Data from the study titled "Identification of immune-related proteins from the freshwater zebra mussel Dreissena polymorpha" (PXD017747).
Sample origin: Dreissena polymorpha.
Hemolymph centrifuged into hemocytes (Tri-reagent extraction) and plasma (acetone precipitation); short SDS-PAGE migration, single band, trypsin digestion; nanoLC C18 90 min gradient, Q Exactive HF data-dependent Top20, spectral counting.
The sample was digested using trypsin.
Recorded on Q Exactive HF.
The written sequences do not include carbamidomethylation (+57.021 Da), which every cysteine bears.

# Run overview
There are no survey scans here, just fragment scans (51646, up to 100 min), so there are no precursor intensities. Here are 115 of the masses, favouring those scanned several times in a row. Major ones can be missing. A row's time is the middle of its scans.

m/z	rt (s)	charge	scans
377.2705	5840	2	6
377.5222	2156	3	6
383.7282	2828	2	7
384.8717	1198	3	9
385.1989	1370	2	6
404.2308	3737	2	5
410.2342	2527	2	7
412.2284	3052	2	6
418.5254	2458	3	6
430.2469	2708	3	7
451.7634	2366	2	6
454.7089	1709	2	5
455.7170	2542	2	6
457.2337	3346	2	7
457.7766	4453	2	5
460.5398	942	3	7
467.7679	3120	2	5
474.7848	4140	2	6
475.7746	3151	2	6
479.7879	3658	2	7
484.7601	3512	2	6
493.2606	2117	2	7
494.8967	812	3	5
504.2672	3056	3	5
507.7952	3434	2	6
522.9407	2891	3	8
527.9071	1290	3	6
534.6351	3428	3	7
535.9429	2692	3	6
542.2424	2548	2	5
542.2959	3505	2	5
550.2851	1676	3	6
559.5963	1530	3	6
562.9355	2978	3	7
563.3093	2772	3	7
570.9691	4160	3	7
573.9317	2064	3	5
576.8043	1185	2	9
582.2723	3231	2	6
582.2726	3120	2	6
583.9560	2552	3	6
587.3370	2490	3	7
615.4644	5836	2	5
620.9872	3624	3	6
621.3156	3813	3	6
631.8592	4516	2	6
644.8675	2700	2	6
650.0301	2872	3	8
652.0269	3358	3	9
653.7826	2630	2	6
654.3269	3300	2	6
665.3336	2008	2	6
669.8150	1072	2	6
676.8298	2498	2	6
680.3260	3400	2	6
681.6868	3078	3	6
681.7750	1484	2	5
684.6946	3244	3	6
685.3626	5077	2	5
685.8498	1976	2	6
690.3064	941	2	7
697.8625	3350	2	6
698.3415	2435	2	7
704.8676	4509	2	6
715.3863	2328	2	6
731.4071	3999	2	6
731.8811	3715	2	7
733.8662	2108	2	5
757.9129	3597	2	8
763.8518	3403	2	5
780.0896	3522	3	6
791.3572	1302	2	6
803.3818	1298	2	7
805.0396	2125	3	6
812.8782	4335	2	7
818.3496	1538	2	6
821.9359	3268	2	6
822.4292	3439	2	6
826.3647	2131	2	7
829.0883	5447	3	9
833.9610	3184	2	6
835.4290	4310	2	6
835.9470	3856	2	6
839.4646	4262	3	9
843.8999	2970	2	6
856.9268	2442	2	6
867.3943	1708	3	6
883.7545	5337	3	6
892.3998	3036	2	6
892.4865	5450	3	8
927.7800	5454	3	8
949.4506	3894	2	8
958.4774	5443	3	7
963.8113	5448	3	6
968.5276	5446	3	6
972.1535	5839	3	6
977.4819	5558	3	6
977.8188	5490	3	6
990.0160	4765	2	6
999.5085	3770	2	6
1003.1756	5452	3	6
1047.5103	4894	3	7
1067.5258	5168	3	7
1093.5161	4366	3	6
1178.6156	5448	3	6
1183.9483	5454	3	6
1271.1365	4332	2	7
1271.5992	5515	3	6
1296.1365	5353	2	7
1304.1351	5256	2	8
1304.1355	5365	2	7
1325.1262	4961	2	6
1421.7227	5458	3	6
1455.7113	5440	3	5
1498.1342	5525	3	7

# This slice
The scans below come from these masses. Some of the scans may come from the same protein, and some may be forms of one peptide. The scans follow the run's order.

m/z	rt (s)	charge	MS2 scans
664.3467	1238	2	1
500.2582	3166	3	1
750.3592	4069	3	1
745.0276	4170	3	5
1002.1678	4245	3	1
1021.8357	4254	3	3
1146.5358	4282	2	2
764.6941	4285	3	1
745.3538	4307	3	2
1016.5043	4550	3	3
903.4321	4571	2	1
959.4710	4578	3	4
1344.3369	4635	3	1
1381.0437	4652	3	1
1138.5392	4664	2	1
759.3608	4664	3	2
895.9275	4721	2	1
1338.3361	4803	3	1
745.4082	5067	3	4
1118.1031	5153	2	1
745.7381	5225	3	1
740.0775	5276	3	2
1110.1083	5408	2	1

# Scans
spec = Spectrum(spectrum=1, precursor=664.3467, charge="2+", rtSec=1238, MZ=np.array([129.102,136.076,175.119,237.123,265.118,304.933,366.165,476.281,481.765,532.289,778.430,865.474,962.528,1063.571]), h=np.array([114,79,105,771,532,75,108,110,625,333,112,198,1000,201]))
Ranked matches:
1. TYTPSSSKSLTR, almost certain, 99%
Source protein: Alpha-2-macroglobulin (DPMN_107739, A0A9D4K7I7)
Peak labels: 136.076 [immonium Y], 175.119 [y1], 237.123 [a2], 265.118 [b2], 366.165 [b3], 476.281 [y4], 481.765 [y9++], 532.289 [y10++], 865.474 [y8], 962.528 [y9], 1063.571 [y10]

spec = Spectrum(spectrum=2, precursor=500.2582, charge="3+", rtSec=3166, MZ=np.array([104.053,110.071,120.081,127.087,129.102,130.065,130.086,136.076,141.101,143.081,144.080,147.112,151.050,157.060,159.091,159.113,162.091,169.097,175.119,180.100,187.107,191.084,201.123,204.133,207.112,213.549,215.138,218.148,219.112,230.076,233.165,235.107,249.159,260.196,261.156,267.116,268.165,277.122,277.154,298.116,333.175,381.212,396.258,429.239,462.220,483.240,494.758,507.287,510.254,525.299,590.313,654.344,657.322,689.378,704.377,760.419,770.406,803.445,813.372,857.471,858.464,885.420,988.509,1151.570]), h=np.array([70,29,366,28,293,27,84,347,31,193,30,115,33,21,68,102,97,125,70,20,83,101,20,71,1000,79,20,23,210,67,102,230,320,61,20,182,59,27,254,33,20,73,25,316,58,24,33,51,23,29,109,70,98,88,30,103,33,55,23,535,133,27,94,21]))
Ranked matches:
1. SFIYMPAVKEEGK, almost certain, 99%
Source protein: Alpha-2-macroglobulin (DPMN_107739, A0A9D4K7I7)
Peak labels: 104.053 [immonium M], 120.081 [immonium F], 129.102 [y1-H2O], 130.086 [y1-NH3], 136.076 [immonium Y], 141.101 [internal PA-CO], 147.112 [y1], 169.097 [internal PA], 187.107 [y2-NH3], 204.133 [y2], 207.112 [a2], 235.107 [b2], 249.159 [internal IY-CO], 268.165 [internal PAV], 277.154 [internal IY], 333.175 [y3], 396.258 [internal PAVK], 429.239 [y8++], 462.220 [y4], 494.758 [y9++], 525.299 [internal PAVKE], 590.313 [y5], 654.344 [internal PAVKEE], 689.378 [y6], 760.419 [y7], 857.471 [y8], 988.509 [y9], 1151.570 [y10]

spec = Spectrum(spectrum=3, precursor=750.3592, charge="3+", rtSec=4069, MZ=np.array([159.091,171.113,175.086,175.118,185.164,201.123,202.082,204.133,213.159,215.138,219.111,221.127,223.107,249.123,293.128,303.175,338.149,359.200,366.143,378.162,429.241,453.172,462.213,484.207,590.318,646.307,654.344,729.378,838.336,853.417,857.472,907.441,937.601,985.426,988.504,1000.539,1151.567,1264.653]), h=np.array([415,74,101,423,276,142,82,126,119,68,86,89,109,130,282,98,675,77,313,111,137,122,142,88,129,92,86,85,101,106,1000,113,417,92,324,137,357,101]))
Against scan 2, the neutral mass is about 750.30 Da heavier. Recurring here: scan 2's y2, y4, y5, y8, y8++, y9 and y10.
Ranked matches:
1. W(ox)YSPSNSFIYMPAVKEEGK, more likely than not, 75%
Source protein: Alpha-2-macroglobulin (DPMN_107739, A0A9D4K7I7), if the peptide is right
Peak labels: 159.091 [immonium W], 171.113 [internal AV], 175.086 [a1], 202.082 [internal SN], 204.133 [y2], 338.149 [a2], 366.143 [b2], 429.241 [y8++], 453.172 [b3], 462.213 [y4], 590.318 [y5], 654.344 [internal PAVKEE], 838.336 [b7], 857.472 [y8], 988.504 [y9], 1151.567 [y10], 1264.653 [y11]

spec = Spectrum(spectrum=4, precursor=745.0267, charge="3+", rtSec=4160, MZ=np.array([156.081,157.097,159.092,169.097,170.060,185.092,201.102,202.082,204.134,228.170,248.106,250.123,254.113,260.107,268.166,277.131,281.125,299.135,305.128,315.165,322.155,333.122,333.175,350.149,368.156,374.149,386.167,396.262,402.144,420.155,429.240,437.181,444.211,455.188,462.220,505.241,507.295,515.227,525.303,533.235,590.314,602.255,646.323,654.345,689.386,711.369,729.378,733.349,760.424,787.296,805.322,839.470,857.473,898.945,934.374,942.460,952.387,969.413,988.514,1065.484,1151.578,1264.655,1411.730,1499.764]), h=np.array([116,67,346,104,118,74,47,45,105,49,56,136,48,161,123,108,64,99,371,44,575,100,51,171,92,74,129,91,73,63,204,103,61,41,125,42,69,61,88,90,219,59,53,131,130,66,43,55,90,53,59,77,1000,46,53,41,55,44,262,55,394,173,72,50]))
Relative to scan 2, this peptide measures about 734.31 Da heavier. The peaks in common include that scan's y4, y5, y6, y7, y8, y8++, y9 and y10. Moved by the same mass: scan 2's b2 to 969.413 (b8 here).
Ranked matches:
1. WYSPSNSFIYMPAVKEEGK, almost certain, 99%
Source protein: Alpha-2-macroglobulin (DPMN_107739, A0A9D4K7I7)
Peak labels: 157.097 [internal SP-CO], 159.092 [immonium W], 169.097 [internal PA], 185.092 [internal SP], 202.082 [internal SN], 204.134 [y2], 228.170 [internal VK], 268.166 [internal PAV], 281.125 [internal PSN-H2O], 299.135 [internal PSN], 315.165 [y3-H2O], 322.155 [a2], 333.175 [y3], 350.149 [b2], 386.167 [internal SPSN], 396.262 [internal PAVK], 429.240 [y8++], 437.181 [b3], 444.211 [y4-H2O], 462.220 [y4], 525.303 [internal PAVKE], 533.235 [internal PSNSF], 590.314 [y5], 646.323 [internal PSNSFI], 654.345 [internal PAVKEE], 689.386 [y6], 760.424 [y7], 805.322 [b7-NH3], 839.470 [y8-H2O], 857.473 [y8], 898.945 [y16++], 942.460 [y17++], 952.387 [b8-NH3], 969.413 [b8], 988.514 [y9], 1151.578 [y10], 1264.655 [y11], 1411.730 [y12]

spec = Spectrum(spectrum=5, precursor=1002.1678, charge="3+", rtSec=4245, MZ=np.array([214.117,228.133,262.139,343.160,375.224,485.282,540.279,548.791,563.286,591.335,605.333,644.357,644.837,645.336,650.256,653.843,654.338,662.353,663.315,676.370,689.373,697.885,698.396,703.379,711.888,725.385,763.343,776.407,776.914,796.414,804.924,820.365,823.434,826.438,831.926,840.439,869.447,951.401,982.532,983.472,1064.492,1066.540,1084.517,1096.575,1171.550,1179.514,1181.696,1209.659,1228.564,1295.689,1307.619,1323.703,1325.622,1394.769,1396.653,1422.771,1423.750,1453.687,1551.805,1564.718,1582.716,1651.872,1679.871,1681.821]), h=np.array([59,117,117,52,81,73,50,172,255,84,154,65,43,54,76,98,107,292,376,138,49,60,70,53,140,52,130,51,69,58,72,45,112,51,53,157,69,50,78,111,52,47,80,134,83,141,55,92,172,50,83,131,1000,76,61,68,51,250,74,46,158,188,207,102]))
Ranked matches:
1. KEARPGTELNLNVEGAPGSTCFIGMLDK, almost certain, 99%
Source protein: Alpha-2-macroglobulin (DPMN_107739, A0A9D4K7I7)
Peak labels: 214.117 [internal NV], 228.133 [internal LN], 262.139 [y2], 343.160 [internal NVE], 375.224 [y3], 485.282 [b4], 540.279 [b10-NH3++], 548.791 [b10++], 563.286 [y5], 605.333 [b11++], 650.256 [internal PGSTCF], 653.843 [b12-NH3++], 662.353 [b12++], 663.315 [y12++], 676.370 [y6], 703.379 [b13-NH3++], 711.888 [b13++], 776.407 [b14++], 776.914 [b14++ iso1], 796.414 [b15-NH3++], 804.924 [b15++], 823.434 [y7], 831.926 [b16-NH3++], 840.439 [b16++], 869.447 [b8], 982.532 [b9], 983.472 [y8], 1084.517 [y9], 1096.575 [b10], 1171.550 [y10], 1209.659 [b11], 1228.564 [y11], 1307.619 [y12-H2O], 1323.703 [b12], 1325.622 [y12], 1394.769 [a13], 1396.653 [y13], 1422.771 [b13], 1453.687 [y14], 1551.805 [b14], 1564.718 [y15-H2O], 1582.716 [y15], 1651.872 [a16], 1679.871 [b16]

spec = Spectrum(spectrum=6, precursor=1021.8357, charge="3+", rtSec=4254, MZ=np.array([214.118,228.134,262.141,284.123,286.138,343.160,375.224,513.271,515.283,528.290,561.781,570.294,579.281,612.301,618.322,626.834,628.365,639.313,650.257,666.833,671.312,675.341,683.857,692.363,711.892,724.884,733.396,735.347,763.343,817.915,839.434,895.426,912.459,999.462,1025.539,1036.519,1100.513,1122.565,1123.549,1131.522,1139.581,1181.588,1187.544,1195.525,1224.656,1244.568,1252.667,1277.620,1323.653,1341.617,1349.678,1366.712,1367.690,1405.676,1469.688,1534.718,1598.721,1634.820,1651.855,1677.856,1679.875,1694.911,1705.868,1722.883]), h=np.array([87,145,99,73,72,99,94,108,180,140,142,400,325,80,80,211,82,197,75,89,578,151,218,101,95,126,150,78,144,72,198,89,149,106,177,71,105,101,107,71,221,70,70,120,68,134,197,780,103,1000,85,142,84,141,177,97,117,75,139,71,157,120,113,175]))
Ranked matches:
1. (carb)-KEARPGTELNLNVEGAPGSTCFIGM(ox)LDK, about even, 50%
2. K(carb)EARPGTELNLNVEGAPGSTCFIGM(ox)LDK, less likely, 35%
Same sequence; the site is what is uncertain.
Source protein: Alpha-2-macroglobulin (DPMN_107739, A0A9D4K7I7)
Peak labels under the best match: 214.118 [internal NV], 228.134 [internal LN], 262.141 [y2], 284.123 [b2-NH3], 286.138 [internal VEG], 343.160 [internal NVE], 375.224 [y3], 513.271 [b9++], 515.283 [y5-CH4SO], 528.290 [b4], 561.781 [b10-NH3++], 570.294 [b10++], 579.281 [y5], 612.301 [internal PGTELN], 618.322 [b11-NH3++], 626.834 [b11++], 628.365 [y6-CH4SO], 639.313 [y12-CH4SO++], 650.257 [internal PGSTCF], 671.312 [y12++], 675.341 [y6-NH3], 683.857 [b12++], 692.363 [y6], 724.884 [b13-NH3++], 733.396 [b13++], 735.347 [y14++], 817.915 [b15-NH3++], 839.434 [y7], 895.426 [b8-NH3], 912.459 [b8], 999.462 [y8], 1025.539 [b9], 1036.519 [y9-CH4SO], 1100.513 [y9], 1122.565 [b10-NH3], 1123.549 [y10-CH4SO], 1139.581 [b10], 1187.544 [y10], 1244.568 [y11], 1252.667 [b11], 1277.620 [y12-CH4SO], 1341.617 [y12], 1349.678 [b12-NH3], 1366.712 [b12], 1405.676 [y14-CH4SO], 1469.688 [y14], 1534.718 [y15-CH4SO], 1598.721 [y15], 1634.820 [b15-NH3], 1651.855 [b15], 1705.868 [b16-NH3], 1722.883 [b16]

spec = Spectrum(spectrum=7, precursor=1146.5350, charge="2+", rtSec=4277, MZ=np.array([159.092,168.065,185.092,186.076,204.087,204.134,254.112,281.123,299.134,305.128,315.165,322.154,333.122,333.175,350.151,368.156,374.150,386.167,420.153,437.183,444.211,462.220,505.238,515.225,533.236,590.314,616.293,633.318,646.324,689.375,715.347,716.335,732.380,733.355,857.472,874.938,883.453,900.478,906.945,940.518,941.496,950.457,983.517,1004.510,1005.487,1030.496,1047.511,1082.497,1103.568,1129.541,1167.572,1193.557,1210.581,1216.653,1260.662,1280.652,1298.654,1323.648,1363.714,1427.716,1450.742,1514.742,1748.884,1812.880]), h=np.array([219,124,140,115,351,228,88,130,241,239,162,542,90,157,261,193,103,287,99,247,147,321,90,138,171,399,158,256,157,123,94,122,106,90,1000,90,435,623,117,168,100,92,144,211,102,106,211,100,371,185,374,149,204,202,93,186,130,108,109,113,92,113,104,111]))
Ranked matches: unknown

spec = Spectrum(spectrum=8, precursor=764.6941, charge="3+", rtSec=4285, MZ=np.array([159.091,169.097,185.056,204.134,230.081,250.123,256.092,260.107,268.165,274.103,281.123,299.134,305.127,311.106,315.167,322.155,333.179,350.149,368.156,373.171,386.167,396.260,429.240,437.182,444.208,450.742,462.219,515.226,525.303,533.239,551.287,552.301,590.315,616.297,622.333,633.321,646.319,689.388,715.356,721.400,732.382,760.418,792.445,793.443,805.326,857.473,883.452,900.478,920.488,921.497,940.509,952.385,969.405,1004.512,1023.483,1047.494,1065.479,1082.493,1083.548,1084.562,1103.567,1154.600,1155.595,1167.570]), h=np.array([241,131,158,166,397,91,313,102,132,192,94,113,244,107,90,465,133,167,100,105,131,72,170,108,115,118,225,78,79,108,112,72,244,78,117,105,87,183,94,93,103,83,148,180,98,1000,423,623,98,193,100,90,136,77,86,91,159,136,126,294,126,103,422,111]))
Ranked matches: not identified

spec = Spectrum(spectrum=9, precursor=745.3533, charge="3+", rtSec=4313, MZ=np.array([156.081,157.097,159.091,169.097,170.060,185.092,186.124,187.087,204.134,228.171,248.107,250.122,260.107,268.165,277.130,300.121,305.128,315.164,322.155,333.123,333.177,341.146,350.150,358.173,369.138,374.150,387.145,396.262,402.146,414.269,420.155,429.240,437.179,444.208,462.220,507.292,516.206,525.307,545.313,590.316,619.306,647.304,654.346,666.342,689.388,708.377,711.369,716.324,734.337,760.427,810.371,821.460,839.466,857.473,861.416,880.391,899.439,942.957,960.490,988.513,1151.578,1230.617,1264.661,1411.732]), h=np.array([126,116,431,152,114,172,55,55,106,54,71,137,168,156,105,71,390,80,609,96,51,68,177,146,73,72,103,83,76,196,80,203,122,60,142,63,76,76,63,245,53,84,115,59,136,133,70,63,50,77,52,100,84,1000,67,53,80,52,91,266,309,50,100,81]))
Relative to scan 4, the neutral mass is about 0.98 Da heavier. Recurring here: scan 4's y6, y7, y8, y8++, y9, y10, y11 and y12. Moved by the same mass, divided by the ion's charge: scan 4's y16++ to 899.439, y17++ to 942.957.
Ranked matches:
1. WYSPSN(deam)SFIYMPAVKEEGK, highly likely, 90%
Source protein: Alpha-2-macroglobulin (DPMN_107739, A0A9D4K7I7)
Peak labels: 157.097 [internal SP-CO], 159.091 [immonium W], 169.097 [internal PA], 185.092 [internal SP], 186.124 [y2-H2O], 204.134 [y2], 228.171 [internal VK], 268.165 [internal PAV], 300.121 [internal PSN(deam)], 315.164 [y3-H2O], 322.155 [a2], 333.177 [y3], 350.150 [b2], 396.262 [internal PAVK], 429.240 [y8++], 437.179 [b3], 444.208 [y4-H2O], 462.220 [y4], 525.307 [internal PAVKE], 590.316 [y5], 647.304 [internal PSN(deam)SFI], 654.346 [internal PAVKEE], 689.388 [y6], 760.427 [y7], 839.466 [y8-H2O], 857.473 [y8], 899.439 [y16++], 942.957 [y17++], 988.513 [y9], 1151.578 [y10], 1264.661 [y11], 1411.732 [y12]

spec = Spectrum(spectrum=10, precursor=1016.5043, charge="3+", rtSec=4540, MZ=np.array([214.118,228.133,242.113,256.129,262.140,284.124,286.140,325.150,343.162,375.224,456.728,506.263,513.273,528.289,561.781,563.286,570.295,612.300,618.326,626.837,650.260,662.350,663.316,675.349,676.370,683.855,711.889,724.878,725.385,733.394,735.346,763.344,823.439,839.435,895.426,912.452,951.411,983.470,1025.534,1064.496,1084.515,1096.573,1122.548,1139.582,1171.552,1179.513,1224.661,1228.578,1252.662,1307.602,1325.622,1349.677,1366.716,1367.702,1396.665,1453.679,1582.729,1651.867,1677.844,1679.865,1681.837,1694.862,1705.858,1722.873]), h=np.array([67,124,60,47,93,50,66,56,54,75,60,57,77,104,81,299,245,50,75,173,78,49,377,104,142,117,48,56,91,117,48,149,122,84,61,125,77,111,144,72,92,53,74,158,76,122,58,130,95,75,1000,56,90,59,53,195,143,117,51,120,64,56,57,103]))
Against scan 5, this peptide measures about 43.01 Da heavier. Recurring here: scan 5's y9, y10, y11, y12, y12++, y13, y14 and y15. Moved by the same mass, divided by the ion's charge: scan 5's b4 to 528.289, b8 to 912.452, b9 to 1025.534, b10 to 1139.582, b10++ to 570.295.
Ranked matches:
1. (carb)-KEARPGTELNLNVEGAPGSTCFIGMLDK, about even, 50%
2. K(carb)EARPGTELNLNVEGAPGSTCFIGMLDK, less likely, 35%
Same sequence; the site is what is uncertain.
Source protein: Alpha-2-macroglobulin (DPMN_107739, A0A9D4K7I7)
Peak labels under the best match: 214.118 [internal NV], 228.133 [internal LN], 242.113 [internal PGS], 256.129 [internal PGT], 262.140 [y2], 284.124 [b2-NH3], 286.140 [internal VEG], 325.150 [internal NVE-H2O], 343.162 [internal NVE], 375.224 [y3], 456.728 [b8++], 506.263 [y4], 513.273 [b9++], 528.289 [b4], 561.781 [b10-NH3++], 563.286 [y5], 570.295 [b10++], 612.300 [internal PGTELN], 618.326 [b11-NH3++], 626.837 [b11++], 650.260 [internal PGSTCF], 663.316 [y12++], 675.349 [b12-NH3++], 676.370 [y6], 683.855 [b12++], 724.878 [b13-NH3++], 725.385 [b13-NH3++ iso1], 733.394 [b13++], 823.439 [y7], 895.426 [b8-NH3], 912.452 [b8], 983.470 [y8], 1025.534 [b9], 1084.515 [y9], 1122.548 [b10-NH3], 1139.582 [b10], 1171.552 [y10], 1228.578 [y11], 1252.662 [b11], 1307.602 [y12-H2O], 1325.622 [y12], 1349.677 [b12-NH3], 1366.716 [b12], 1396.665 [y13], 1453.679 [y14], 1582.729 [y15], 1705.858 [b16-NH3], 1722.873 [b16]

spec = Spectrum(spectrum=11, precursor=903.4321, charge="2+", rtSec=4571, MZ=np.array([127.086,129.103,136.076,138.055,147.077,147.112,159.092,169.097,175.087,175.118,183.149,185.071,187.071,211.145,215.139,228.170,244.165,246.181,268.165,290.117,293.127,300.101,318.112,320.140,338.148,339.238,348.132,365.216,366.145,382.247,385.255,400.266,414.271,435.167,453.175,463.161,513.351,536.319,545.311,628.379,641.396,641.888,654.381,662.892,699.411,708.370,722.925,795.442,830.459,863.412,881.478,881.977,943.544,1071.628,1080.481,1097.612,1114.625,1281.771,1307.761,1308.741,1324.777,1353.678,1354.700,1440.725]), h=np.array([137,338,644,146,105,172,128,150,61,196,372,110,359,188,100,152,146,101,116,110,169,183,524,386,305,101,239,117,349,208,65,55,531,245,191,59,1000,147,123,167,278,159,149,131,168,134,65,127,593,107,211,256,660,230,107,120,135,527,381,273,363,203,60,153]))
Ranked matches:
1. W(ox)YSPSNSFIYMPAVK, more likely than not, 75%
Source protein: Alpha-2-macroglobulin (DPMN_107739, A0A9D4K7I7), if the peptide is right
Peak labels: 129.103 [y1-H2O], 136.076 [immonium Y], 147.112 [y1], 159.092 [immonium W], 175.087 [a1], 228.170 [y2-H2O], 246.181 [y2], 268.165 [internal PAV], 338.148 [a2], 348.132 [b2-H2O], 366.145 [b2], 414.271 [y4], 435.167 [b3-H2O], 453.175 [b3], 545.311 [y5], 708.370 [y6], 1080.481 [b9-H2O], 1353.678 [y12], 1440.725 [y13]

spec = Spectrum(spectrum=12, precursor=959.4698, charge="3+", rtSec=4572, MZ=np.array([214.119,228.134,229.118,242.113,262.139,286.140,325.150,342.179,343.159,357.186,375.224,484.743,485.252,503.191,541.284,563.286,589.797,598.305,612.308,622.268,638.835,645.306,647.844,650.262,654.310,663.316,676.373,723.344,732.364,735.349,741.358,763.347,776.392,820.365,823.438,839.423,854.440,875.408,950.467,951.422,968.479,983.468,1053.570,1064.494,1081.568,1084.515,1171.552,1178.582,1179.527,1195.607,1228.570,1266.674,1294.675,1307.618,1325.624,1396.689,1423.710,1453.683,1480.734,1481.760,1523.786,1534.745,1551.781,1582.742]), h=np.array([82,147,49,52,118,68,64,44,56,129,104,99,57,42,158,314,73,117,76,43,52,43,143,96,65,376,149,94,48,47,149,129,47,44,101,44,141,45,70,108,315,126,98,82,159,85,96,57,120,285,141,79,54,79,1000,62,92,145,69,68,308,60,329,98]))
Relative to scan 5, the neutral mass is about 128.09 Da lighter. The peaks in common include that scan's y8, y9, y10, y11, y12, y12++, y14 and y15. Moved by the same mass, divided by the ion's charge: scan 5's b4 to 357.186 (b3 here), b8 to 741.358 (b7 here), b9 to 854.440 (b8 here), b10 to 968.479 (b9 here), b10++ to 484.743 (b9++ here).
Ranked matches:
1. EARPGTELNLNVEGAPGSTCFIGMLDK, almost certain, 99%
Source protein: Alpha-2-macroglobulin (DPMN_107739, A0A9D4K7I7)
Peak labels: 214.119 [internal NV], 228.134 [internal LN], 229.118 [internal VE], 242.113 [internal PGS], 262.139 [y2], 286.140 [internal VEG], 325.150 [internal NVE-H2O], 342.179 [internal NLN], 343.159 [internal NVE], 357.186 [b3], 375.224 [y3], 484.743 [b9++], 503.191 [internal PGSTC], 541.284 [b10++], 563.286 [y5], 589.797 [b11-NH3++], 598.305 [b11++], 612.308 [b6], 638.835 [b12-H2O++], 647.844 [b12++], 650.262 [internal PGSTCF], 654.310 [y12-H2O++], 663.316 [y12++], 676.373 [y6], 723.344 [b7-H2O], 732.364 [b14-NH3++], 741.358 [b7], 776.392 [b15++], 823.438 [y7], 854.440 [b8], 950.467 [b9-H2O], 968.479 [b9], 983.468 [y8], 1053.570 [a10], 1081.568 [b10], 1084.515 [y9], 1171.552 [y10], 1178.582 [b11-NH3], 1195.607 [b11], 1228.570 [y11], 1266.674 [a12], 1294.675 [b12], 1307.618 [y12-H2O], 1325.624 [y12], 1423.710 [b13], 1453.683 [y14], 1480.734 [b14], 1523.786 [a15], 1534.745 [b15-NH3], 1551.781 [b15], 1582.742 [y15]

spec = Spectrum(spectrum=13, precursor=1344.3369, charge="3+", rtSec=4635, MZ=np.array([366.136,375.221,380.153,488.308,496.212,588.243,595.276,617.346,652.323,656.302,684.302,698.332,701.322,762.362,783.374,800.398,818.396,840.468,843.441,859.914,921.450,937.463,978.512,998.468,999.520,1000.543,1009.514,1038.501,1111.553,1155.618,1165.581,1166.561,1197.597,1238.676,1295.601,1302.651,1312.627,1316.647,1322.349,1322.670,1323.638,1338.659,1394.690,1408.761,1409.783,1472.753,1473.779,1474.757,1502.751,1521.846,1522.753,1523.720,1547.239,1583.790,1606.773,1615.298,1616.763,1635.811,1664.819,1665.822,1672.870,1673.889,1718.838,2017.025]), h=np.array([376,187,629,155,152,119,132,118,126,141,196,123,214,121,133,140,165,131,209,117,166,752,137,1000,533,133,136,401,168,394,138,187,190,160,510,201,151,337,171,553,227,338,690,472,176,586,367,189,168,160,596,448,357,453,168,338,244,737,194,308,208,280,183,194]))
Ranked matches:
1. VMAGDNLVHTQEVQITFEGSEASLGLM(ox)GVRPEEILDK isolated at M+2, highly likely, 95%
Source protein: Alpha-2-macroglobulin (DPMN_107739, A0A9D4K7I7)
Peak labels: 375.221 [y3], 488.308 [y4], 496.212 [internal HTQE], 588.243 [b6], 617.346 [y5], 684.302 [b7-NH3], 701.322 [b7], 783.374 [b8-NH3], 800.398 [b8], 818.396 [b15++], 843.441 [y7], 859.914 [b16-H2O++], 937.463 [b9], 998.468 [b18-NH3++], 1038.501 [b10], 1155.618 [y10], 1166.561 [b11], 1197.597 [y22++], 1238.676 [y11-CH4SO], 1295.601 [b12], 1302.651 [y11], 1394.690 [b13], 1472.753 [y13], 1522.753 [b14], 1606.773 [y29-NH3++], 1615.298 [y29++], 1635.811 [b15], 1664.819 [y30++], 1672.870 [y15], 1718.838 [b16-H2O], 2017.025 [y19]

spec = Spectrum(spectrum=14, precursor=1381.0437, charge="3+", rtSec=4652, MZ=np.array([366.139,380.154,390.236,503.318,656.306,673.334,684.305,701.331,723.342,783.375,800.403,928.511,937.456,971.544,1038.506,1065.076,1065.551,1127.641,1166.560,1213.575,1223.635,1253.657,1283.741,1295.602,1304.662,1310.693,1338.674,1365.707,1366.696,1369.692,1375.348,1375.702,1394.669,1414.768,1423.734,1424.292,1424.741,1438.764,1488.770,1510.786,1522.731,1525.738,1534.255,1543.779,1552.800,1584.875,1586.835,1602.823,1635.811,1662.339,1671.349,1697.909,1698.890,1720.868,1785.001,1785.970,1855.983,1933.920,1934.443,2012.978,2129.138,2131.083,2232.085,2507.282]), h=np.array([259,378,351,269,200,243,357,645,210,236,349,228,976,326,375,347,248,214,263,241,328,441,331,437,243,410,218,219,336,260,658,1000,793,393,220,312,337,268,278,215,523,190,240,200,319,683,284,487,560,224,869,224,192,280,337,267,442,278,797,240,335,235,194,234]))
Ranked matches:
1. VMAGDNLVHTQEVQITFEGSEASLGLMGVRPEEILDKK, almost certain, 99%
Source protein: Alpha-2-macroglobulin (DPMN_107739, A0A9D4K7I7)
Peak labels: 390.236 [y3], 503.318 [y4], 673.334 [a7], 684.305 [b7-NH3], 701.331 [b7], 783.375 [b8-NH3], 800.403 [b8], 928.511 [y17++], 937.456 [b9], 971.544 [y8], 1038.506 [b10], 1065.076 [y20++], 1127.641 [y9], 1166.560 [b11], 1213.575 [b23-H2O++], 1253.657 [y23++], 1283.741 [y11], 1295.602 [b12], 1365.707 [y25-NH3++], 1375.348 [precursor-NH3+++], 1394.669 [b13], 1414.768 [y12], 1423.734 [y26++], 1522.731 [b14], 1543.779 [y28-NH3++], 1584.875 [y14], 1602.823 [y29++], 1635.811 [b15], 1662.339 [y30-H2O++], 1671.349 [y30++], 1720.868 [y31++], 1785.001 [y16], 1933.920 [b36++], 2012.978 [b18], 2129.138 [y20]

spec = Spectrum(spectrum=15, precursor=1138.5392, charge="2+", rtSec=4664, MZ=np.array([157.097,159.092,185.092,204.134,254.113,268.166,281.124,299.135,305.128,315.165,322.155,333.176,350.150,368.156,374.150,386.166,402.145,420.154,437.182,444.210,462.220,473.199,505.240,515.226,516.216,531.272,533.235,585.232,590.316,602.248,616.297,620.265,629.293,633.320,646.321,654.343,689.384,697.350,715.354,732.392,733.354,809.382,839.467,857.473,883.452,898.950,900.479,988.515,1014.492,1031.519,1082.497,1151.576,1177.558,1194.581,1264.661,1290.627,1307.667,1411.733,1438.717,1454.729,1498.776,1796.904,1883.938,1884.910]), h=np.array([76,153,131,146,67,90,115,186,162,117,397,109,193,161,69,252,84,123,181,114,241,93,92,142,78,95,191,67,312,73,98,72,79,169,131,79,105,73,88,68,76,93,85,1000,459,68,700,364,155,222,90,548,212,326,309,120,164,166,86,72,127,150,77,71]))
Relative to scan 4, this peptide measures about 43.01 Da heavier. The peaks in common include that scan's b2, b3, y2, y3 and y4. Shifted by that mass: that scan's y5 to 633.320, y6 to 732.392, y8 to 900.479, y9 to 1031.519, y10 to 1194.581.
Ranked matches:
1. WYSPSNSFIYMPAVK(carb)EEGK, highly likely, 85%
Source protein: Alpha-2-macroglobulin (DPMN_107739, A0A9D4K7I7)
Peak labels: 157.097 [internal SP-CO], 159.092 [immonium W], 185.092 [internal SP], 204.134 [y2], 268.166 [internal PAV], 281.124 [internal PSN-H2O], 299.135 [internal PSN], 315.165 [y3-H2O], 322.155 [a2], 333.176 [y3], 350.150 [b2], 386.166 [internal SPSN], 437.182 [b3], 444.210 [y4-H2O], 462.220 [y4], 533.235 [internal PSNSF], 616.297 [y5-NH3], 633.320 [y5], 646.321 [internal PSNSFI], 654.343 [y11++], 697.350 [internal PAVK(carb)EE], 732.392 [y6], 883.452 [y8-NH3], 900.479 [y8], 1014.492 [y9-NH3], 1031.519 [y9], 1082.497 [b9], 1177.558 [y10-NH3], 1194.581 [y10], 1307.667 [y11], 1454.729 [y12]

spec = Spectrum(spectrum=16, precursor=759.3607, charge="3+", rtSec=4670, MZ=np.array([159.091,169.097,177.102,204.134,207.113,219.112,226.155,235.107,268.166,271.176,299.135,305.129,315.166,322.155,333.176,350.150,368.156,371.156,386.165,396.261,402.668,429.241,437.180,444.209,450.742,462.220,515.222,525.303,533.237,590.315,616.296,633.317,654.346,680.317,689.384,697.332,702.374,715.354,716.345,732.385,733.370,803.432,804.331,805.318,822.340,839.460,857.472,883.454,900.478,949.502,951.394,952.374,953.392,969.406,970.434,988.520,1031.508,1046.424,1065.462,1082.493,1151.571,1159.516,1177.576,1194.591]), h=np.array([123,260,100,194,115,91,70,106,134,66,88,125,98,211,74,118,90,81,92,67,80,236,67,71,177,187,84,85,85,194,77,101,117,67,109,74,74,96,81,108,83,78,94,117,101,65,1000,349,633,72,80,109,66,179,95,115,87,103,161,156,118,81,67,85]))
Same neutral mass as scan 15, in a different charge state and at about the same time. Recurring here: that scan's y2, y3, y4, y5, y6, y8, y9 and y10.
Ranked matches:
1. WYSPSNSFIYMPAVK(carb)EEGK, highly likely, 90%
Source protein: Alpha-2-macroglobulin (DPMN_107739, A0A9D4K7I7)
Peak labels: 159.091 [immonium W], 169.097 [internal PA], 204.134 [y2], 207.113 [internal SF-CO], 235.107 [internal SF], 268.166 [internal PAV], 271.176 [internal VK(carb)], 299.135 [internal PSN], 315.166 [y3-H2O], 322.155 [a2], 333.176 [y3], 350.150 [b2], 386.165 [internal SPSN], 437.180 [b3], 444.209 [y4-H2O], 450.742 [y8++], 462.220 [y4], 533.237 [internal PSNSF], 616.296 [y5-NH3], 633.317 [y5], 697.332 [y18+++], 715.354 [y6-NH3], 732.385 [y6], 803.432 [y7], 804.331 [b7-H2O], 805.318 [b7-NH3], 822.340 [b7], 883.454 [y8-NH3], 900.478 [y8], 951.394 [b8-H2O], 952.374 [b8-NH3], 969.406 [b8], 1031.508 [y9], 1065.462 [b9-NH3], 1082.493 [b9], 1194.591 [y10]

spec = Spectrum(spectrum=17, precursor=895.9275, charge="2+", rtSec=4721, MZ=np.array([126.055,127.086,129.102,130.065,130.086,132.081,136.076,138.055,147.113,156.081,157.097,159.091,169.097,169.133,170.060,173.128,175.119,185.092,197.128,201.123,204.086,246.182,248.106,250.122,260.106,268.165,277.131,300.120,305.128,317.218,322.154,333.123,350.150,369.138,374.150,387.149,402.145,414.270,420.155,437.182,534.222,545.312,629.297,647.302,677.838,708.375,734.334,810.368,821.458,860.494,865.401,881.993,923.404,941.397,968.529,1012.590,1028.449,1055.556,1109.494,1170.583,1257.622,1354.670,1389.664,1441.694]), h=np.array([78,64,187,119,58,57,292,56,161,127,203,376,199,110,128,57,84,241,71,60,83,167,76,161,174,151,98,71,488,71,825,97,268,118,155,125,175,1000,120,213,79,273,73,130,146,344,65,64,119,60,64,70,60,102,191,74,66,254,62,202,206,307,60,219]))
Compared with scan 9, the neutral mass is about 443.20 Da lighter. The peaks in common include scan 9's b2 and b3. Shifted by that mass: that scan's y8 to 414.270 (y4 here), y9 to 545.312 (y5 here), y10 to 708.375 (y6 here), y11 to 821.458 (y7 here), y12 to 968.529 (y8 here).
Ranked matches:
1. WYSPSN(deam)SFIYMPAVK, almost certain, 99%
Source protein: Alpha-2-macroglobulin (DPMN_107739, A0A9D4K7I7)
Peak labels: 129.102 [y1-H2O], 130.086 [y1-NH3], 136.076 [immonium Y], 147.113 [y1], 157.097 [internal SP-CO], 159.091 [immonium W], 169.097 [internal PA], 185.092 [internal SP], 246.182 [y2], 268.165 [internal PAV], 300.120 [internal PSN(deam)], 317.218 [y3], 322.154 [a2], 350.150 [b2], 387.149 [internal SPSN(deam)], 414.270 [y4], 437.182 [b3], 534.222 [internal PSN(deam)SF], 545.312 [y5], 647.302 [internal PSN(deam)SFI], 677.838 [y12++], 708.375 [y6], 821.458 [y7], 968.529 [y8], 1055.556 [y9], 1170.583 [y10], 1257.622 [y11], 1354.670 [y12], 1441.694 [y13]

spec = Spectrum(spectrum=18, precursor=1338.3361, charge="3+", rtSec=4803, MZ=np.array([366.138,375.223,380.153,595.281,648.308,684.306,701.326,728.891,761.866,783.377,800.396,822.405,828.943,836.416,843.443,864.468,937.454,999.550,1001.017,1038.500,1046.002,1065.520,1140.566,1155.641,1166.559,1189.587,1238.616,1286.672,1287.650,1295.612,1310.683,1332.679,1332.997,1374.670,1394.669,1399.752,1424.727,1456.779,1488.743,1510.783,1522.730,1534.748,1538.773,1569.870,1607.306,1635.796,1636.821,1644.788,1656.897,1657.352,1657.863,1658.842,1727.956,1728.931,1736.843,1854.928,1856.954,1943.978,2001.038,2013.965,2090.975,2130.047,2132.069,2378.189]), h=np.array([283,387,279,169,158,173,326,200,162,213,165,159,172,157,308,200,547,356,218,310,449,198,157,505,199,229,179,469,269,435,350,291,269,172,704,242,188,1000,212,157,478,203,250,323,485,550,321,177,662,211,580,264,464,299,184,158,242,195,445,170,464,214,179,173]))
Relative to scan 14, this peptide measures about 128.12 Da lighter. The peaks in common include scan 14's b8, b9, b10, b11, b12, b13, b14 and b15. Shifted by that mass, divided by the ion's charge: that scan's y11 to 1155.641 (y10 here), y12 to 1286.672 (y11 here), y14 to 1456.779 (y13 here), y16 to 1656.897 (y15 here), y17++ to 864.468 (y16++ here).
Ranked matches:
1. VMAGDNLVHTQEVQITFEGSEASLGLMGVRPEEILDK, almost certain, 99%
Source protein: Alpha-2-macroglobulin (DPMN_107739, A0A9D4K7I7)
Peak labels: 375.223 [y3], 648.308 [b12++], 684.306 [b7-NH3], 701.326 [b7], 728.891 [y13++], 761.866 [b14++], 783.377 [b8-NH3], 800.396 [b8], 828.943 [y15++], 843.443 [y7], 864.468 [y16++], 937.454 [b9], 999.550 [y8], 1001.017 [y19++], 1038.500 [b10], 1155.641 [y10], 1166.559 [b11], 1189.587 [y22++], 1286.672 [y11], 1295.612 [b12], 1394.669 [b13], 1399.752 [y12], 1456.779 [y13], 1522.730 [b14], 1538.773 [y28++], 1569.870 [y14], 1607.306 [y29++], 1635.796 [b15], 1656.897 [y15], 1736.843 [b16], 1856.954 [y17], 1943.978 [y18], 2001.038 [y19], 2130.047 [y20], 2378.189 [y22]

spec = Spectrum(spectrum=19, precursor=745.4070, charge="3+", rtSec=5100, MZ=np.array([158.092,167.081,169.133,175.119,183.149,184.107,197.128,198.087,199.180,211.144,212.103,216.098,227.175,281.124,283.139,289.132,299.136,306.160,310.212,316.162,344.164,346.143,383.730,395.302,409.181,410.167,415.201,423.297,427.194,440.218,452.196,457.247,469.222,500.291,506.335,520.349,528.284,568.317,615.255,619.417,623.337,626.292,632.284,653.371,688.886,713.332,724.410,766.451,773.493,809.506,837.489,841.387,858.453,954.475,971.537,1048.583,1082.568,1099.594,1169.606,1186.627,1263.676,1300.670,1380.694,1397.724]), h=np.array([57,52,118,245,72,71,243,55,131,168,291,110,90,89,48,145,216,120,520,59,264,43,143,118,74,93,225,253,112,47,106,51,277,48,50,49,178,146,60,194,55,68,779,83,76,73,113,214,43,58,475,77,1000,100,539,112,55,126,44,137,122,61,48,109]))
Ranked matches:
1. IPVLPVM(ox)APNSQLLLYYMR, highly likely, 95%
Source protein: Alpha-2-macroglobulin (DPMN_107739, A0A9D4K7I7)
Peak labels: 158.092 [y1-NH3], 169.133 [internal PV-CO], 175.119 [y1], 183.149 [a2], 184.107 [internal PN-CO], 197.128 [internal PV], 198.087 [internal SQ-H2O], 199.180 [internal LL-CO], 211.144 [b2], 212.103 [internal PN], 216.098 [internal SQ], 227.175 [internal LL], 281.124 [internal PNS-H2O], 283.139 [internal APN], 289.132 [y2-NH3], 299.136 [internal PNS], 306.160 [y2], 310.212 [b3], 344.164 [internal PVM(ox)], 395.302 [a4], 415.201 [internal PVM(ox)A], 423.297 [b4], 427.194 [internal PNSQ], 440.218 [internal LYY], 452.196 [y3-NH3], 457.247 [internal LPVM(ox)], 469.222 [y3], 506.335 [internal PVLPV], 520.349 [b5], 615.255 [y4-NH3], 619.417 [b6], 626.292 [internal PVM(ox)APN], 632.284 [y4], 653.371 [internal PVLPVM(ox)], 766.451 [b7], 773.493 [b8-CH4SO], 837.489 [b8], 858.453 [y6], 971.537 [y7], 1048.583 [b10], 1082.568 [y8-NH3], 1099.594 [y8], 1169.606 [y9-NH3], 1186.627 [y9], 1263.676 [b12], 1300.670 [y10], 1380.694 [y11-NH3], 1397.724 [y11]

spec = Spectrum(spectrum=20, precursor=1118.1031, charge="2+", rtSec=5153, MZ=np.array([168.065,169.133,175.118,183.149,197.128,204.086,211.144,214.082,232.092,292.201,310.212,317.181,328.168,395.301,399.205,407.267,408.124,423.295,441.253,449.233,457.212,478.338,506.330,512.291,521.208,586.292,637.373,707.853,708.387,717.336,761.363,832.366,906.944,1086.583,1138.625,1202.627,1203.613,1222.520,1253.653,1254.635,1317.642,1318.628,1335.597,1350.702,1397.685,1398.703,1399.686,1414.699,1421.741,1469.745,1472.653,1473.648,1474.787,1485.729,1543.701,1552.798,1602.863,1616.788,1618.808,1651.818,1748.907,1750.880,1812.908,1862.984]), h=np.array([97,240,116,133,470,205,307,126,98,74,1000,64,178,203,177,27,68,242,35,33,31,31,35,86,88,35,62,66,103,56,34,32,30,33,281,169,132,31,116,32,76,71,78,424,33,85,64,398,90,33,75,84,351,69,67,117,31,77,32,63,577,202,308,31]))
Relative to scan 19, this peptide measures about 0.99 Da heavier. The peaks in common include that scan's b2, b3, b4 and y1.
Ranked matches:
1. IPVLPVMAPN(deam)SQLLLYYM(ox)R, more likely than not, 80%
2. IPVLPVMAPNSQ(deam)LLLYYM(ox)R, less likely, 15%
Same sequence; the site is what is uncertain.
Source protein: Alpha-2-macroglobulin (DPMN_107739, A0A9D4K7I7)
Peak labels under the best match: 175.118 [y1], 183.149 [a2], 211.144 [b2], 292.201 [b3-H2O], 310.212 [b3], 328.168 [internal PVM], 395.301 [a4], 399.205 [internal PVMA], 407.267 [internal PVLP], 423.295 [b4], 441.253 [internal LPVM], 506.330 [internal PVLPV], 637.373 [internal PVLPVM], 707.853 [y11++], 761.363 [y5], 906.944 [y15++], 1138.625 [y9-CH4SO], 1202.627 [y9], 1253.653 [y10-CH4SO], 1317.642 [y10], 1350.702 [y11-CH4SO], 1397.685 [y11-NH3], 1414.699 [y11], 1421.741 [y12-CH4SO], 1485.729 [y12], 1616.788 [y13], 1748.907 [y15-CH4SO], 1812.908 [y15]

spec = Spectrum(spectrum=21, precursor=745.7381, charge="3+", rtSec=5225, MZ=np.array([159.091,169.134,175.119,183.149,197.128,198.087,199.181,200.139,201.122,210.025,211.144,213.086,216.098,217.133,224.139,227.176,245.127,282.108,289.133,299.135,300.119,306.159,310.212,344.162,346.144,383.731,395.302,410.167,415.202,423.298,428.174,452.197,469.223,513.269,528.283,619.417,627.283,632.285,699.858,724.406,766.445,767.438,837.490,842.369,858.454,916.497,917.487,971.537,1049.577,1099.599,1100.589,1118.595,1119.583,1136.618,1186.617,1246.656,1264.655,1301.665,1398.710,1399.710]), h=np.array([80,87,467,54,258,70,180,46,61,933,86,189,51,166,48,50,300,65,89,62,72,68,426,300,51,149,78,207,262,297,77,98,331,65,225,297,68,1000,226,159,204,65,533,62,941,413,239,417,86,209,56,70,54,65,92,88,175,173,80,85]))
Relative to scan 19, this peptide measures about 0.99 Da heavier. Shared peaks include that scan's y1, y2, y3, y4, y6, y7, y8 and y9. Moved by the same mass: scan 19's b10 to 1049.577, b12 to 1264.655, y10 to 1301.665, y11 to 1398.710.
Ranked matches:
1. IPVLPVM(ox)APN(deam)SQLLLYYMR, highly likely, 95%
Source protein: Alpha-2-macroglobulin (DPMN_107739, A0A9D4K7I7)
Peak labels: 169.134 [internal PV-CO], 175.119 [y1], 183.149 [a2], 197.128 [internal PV], 198.087 [internal SQ-H2O], 199.181 [internal LL-CO], 211.144 [b2], 213.086 [internal PN(deam)], 216.098 [internal SQ], 227.176 [internal LL], 282.108 [internal PN(deam)S-H2O], 289.133 [y2-NH3], 300.119 [internal PN(deam)S], 306.159 [y2], 310.212 [b3], 344.162 [internal PVM(ox)], 395.302 [a4], 415.202 [internal PVM(ox)A], 423.298 [b4], 428.174 [internal PN(deam)SQ], 452.197 [y3-NH3], 469.223 [y3], 619.417 [b6], 627.283 [internal PVM(ox)APN(deam)], 632.285 [y4], 699.858 [y11++], 724.406 [precursor-CH4SO+++], 766.445 [b7], 837.490 [b8], 858.454 [y6], 971.537 [y7], 1049.577 [b10], 1099.599 [y8], 1118.595 [b11-H2O], 1119.583 [b11-NH3], 1186.617 [y9], 1246.656 [b12-H2O], 1264.655 [b12], 1301.665 [y10], 1398.710 [y11], 1399.710 [y11 iso1]

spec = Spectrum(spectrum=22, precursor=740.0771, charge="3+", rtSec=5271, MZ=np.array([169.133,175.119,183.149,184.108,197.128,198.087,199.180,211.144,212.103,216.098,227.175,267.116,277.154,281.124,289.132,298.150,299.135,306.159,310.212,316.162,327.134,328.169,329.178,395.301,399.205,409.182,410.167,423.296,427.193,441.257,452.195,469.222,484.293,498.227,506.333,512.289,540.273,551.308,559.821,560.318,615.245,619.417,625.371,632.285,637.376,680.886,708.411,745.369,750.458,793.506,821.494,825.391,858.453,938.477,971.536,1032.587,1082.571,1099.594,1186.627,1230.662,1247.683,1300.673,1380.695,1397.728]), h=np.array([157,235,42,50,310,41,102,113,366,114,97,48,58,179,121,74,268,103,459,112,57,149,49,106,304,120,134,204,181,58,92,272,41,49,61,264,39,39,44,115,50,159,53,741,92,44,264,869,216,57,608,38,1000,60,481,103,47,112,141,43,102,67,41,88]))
Compared with scan 19, the neutral mass is about 15.99 Da lighter. Recurring here: that scan's y3, y4, y6, y7, y8, y9, y10 and y11. Shifted by that mass: scan 19's b7 to 750.458, b8 to 821.494, b10 to 1032.587, b12 to 1247.683.
Ranked matches:
1. IPVLPVMAPNSQLLLYYMR, almost certain, 99%
Source protein: Alpha-2-macroglobulin (DPMN_107739, A0A9D4K7I7)
Peak labels: 169.133 [internal PV-CO], 175.119 [y1], 183.149 [a2], 184.108 [internal PN-CO], 197.128 [internal PV], 198.087 [internal SQ-H2O], 199.180 [internal LL-CO], 211.144 [b2], 212.103 [internal PN], 216.098 [internal SQ], 227.175 [internal LL], 277.154 [internal LY], 281.124 [internal PNS-H2O], 289.132 [y2-NH3], 299.135 [internal PNS], 306.159 [y2], 310.212 [b3], 327.134 [internal YY], 328.169 [internal PVM], 395.301 [a4], 399.205 [internal PVMA], 423.296 [b4], 427.193 [internal PNSQ], 452.195 [y3-NH3], 469.222 [y3], 506.333 [internal PVLPV], 540.273 [internal PNSQL], 619.417 [b6], 632.285 [y4], 637.376 [internal PVLPVM], 745.369 [y5], 750.458 [b7], 821.494 [b8], 858.453 [y6], 971.536 [y7], 1032.587 [b10], 1082.571 [y8-NH3], 1099.594 [y8], 1186.627 [y9], 1230.662 [b12-NH3], 1247.683 [b12], 1300.673 [y10], 1380.695 [y11-NH3], 1397.728 [y11]

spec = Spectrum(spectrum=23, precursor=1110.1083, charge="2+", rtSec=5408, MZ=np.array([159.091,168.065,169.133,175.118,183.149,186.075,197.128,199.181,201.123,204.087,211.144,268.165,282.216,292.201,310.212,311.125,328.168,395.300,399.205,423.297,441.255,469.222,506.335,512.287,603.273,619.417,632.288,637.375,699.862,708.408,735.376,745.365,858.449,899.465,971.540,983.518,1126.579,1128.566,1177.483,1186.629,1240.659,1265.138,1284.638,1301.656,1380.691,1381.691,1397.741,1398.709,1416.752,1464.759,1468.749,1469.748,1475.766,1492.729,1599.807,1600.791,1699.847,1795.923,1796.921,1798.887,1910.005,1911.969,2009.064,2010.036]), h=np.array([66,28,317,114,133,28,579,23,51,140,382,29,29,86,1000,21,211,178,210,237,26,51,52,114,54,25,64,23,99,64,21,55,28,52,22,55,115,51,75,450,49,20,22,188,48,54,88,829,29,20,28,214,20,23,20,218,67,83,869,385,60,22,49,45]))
Relative to scan 22, this peptide measures about 0.99 Da heavier. Shared peaks include scan 22's b6, y1, y3, y4, y5, y6, y7 and y9. Moved by the same mass: scan 22's y10 to 1301.656, y11 to 1398.709.
Ranked matches:
1. IPVLPVMAPN(deam)SQLLLYYMR, almost certain, 98%
Source protein: Alpha-2-macroglobulin (DPMN_107739, A0A9D4K7I7)
Peak labels: 169.133 [internal PV-CO], 175.118 [y1], 183.149 [a2], 197.128 [internal PV], 211.144 [b2], 282.216 [a3], 292.201 [b3-H2O], 310.212 [b3], 328.168 [internal PVM], 395.300 [a4], 399.205 [internal PVMA], 423.297 [b4], 441.255 [internal LPVM], 469.222 [y3], 506.335 [internal PVLPV], 619.417 [b6], 632.288 [y4], 637.375 [internal PVLPVM], 699.862 [y11++], 735.376 [y12++], 745.365 [y5], 858.449 [y6], 971.540 [y7], 1186.629 [y9], 1284.638 [y10-NH3], 1301.656 [y10], 1380.691 [y11-H2O], 1381.691 [y11-NH3], 1398.709 [y11], 1469.748 [y12], 1600.791 [y13], 1699.847 [y14], 1796.921 [y15], 1910.005 [y16], 2009.064 [y17]

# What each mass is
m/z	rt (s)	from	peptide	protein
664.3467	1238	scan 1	TYTPSSSKSLTR	Alpha-2-macroglobulin (A0A9D4K7I7)
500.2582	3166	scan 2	SFIYMPAVKEEGK	Alpha-2-macroglobulin (A0A9D4K7I7)
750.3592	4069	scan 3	W(ox)YSPSNSFIYMPAVKEEGK (uncertain)	Alpha-2-macroglobulin (A0A9D4K7I7), if the peptide is right
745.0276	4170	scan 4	WYSPSNSFIYMPAVKEEGK	Alpha-2-macroglobulin (A0A9D4K7I7)
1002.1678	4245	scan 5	KEARPGTELNLNVEGAPGSTCFIGMLDK	Alpha-2-macroglobulin (A0A9D4K7I7)
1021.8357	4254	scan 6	(carb)-KEARPGTELNLNVEGAPGSTCFIGM(ox)LDK (site uncertain)	Alpha-2-macroglobulin (A0A9D4K7I7)
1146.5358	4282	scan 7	unassigned	-
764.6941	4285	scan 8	unassigned	-
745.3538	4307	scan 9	WYSPSN(deam)SFIYMPAVKEEGK	Alpha-2-macroglobulin (A0A9D4K7I7)
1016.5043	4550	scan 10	(carb)-KEARPGTELNLNVEGAPGSTCFIGMLDK (site uncertain)	Alpha-2-macroglobulin (A0A9D4K7I7)
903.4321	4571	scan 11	W(ox)YSPSNSFIYMPAVK (uncertain)	Alpha-2-macroglobulin (A0A9D4K7I7), if the peptide is right
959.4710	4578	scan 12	EARPGTELNLNVEGAPGSTCFIGMLDK	Alpha-2-macroglobulin (A0A9D4K7I7)
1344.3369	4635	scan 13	VMAGDNLVHTQEVQITFEGSEASLGLM(ox)GVRPEEILDK isolated at M+2	Alpha-2-macroglobulin (A0A9D4K7I7)
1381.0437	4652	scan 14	VMAGDNLVHTQEVQITFEGSEASLGLMGVRPEEILDKK	Alpha-2-macroglobulin (A0A9D4K7I7)
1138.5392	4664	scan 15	WYSPSNSFIYMPAVK(carb)EEGK	Alpha-2-macroglobulin (A0A9D4K7I7)
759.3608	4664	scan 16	WYSPSNSFIYMPAVK(carb)EEGK	Alpha-2-macroglobulin (A0A9D4K7I7)
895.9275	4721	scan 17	WYSPSN(deam)SFIYMPAVK	Alpha-2-macroglobulin (A0A9D4K7I7)
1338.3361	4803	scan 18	VMAGDNLVHTQEVQITFEGSEASLGLMGVRPEEILDK	Alpha-2-macroglobulin (A0A9D4K7I7)
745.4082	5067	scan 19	IPVLPVM(ox)APNSQLLLYYMR	Alpha-2-macroglobulin (A0A9D4K7I7)
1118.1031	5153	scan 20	IPVLPVMAPN(deam)SQLLLYYM(ox)R (site uncertain)	Alpha-2-macroglobulin (A0A9D4K7I7)
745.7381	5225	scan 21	IPVLPVM(ox)APN(deam)SQLLLYYMR	Alpha-2-macroglobulin (A0A9D4K7I7)
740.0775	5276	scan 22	IPVLPVMAPNSQLLLYYMR	Alpha-2-macroglobulin (A0A9D4K7I7)
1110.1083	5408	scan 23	IPVLPVMAPN(deam)SQLLLYYMR	Alpha-2-macroglobulin (A0A9D4K7I7)

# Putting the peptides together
- Scans 1, 2, 4, 5, 6, 9, 10, 12, 13, 14, 15, 16, 17, 18, 19, 20, 21, 22 and 23: 9 peptides of Alpha-2-macroglobulin (DPMN_107739, A0A9D4K7I7). These scans cover residues 474-504, 529-566, 662-680 and 709-736 of its 1786 residues. Scans 3 and 11 may belong here too.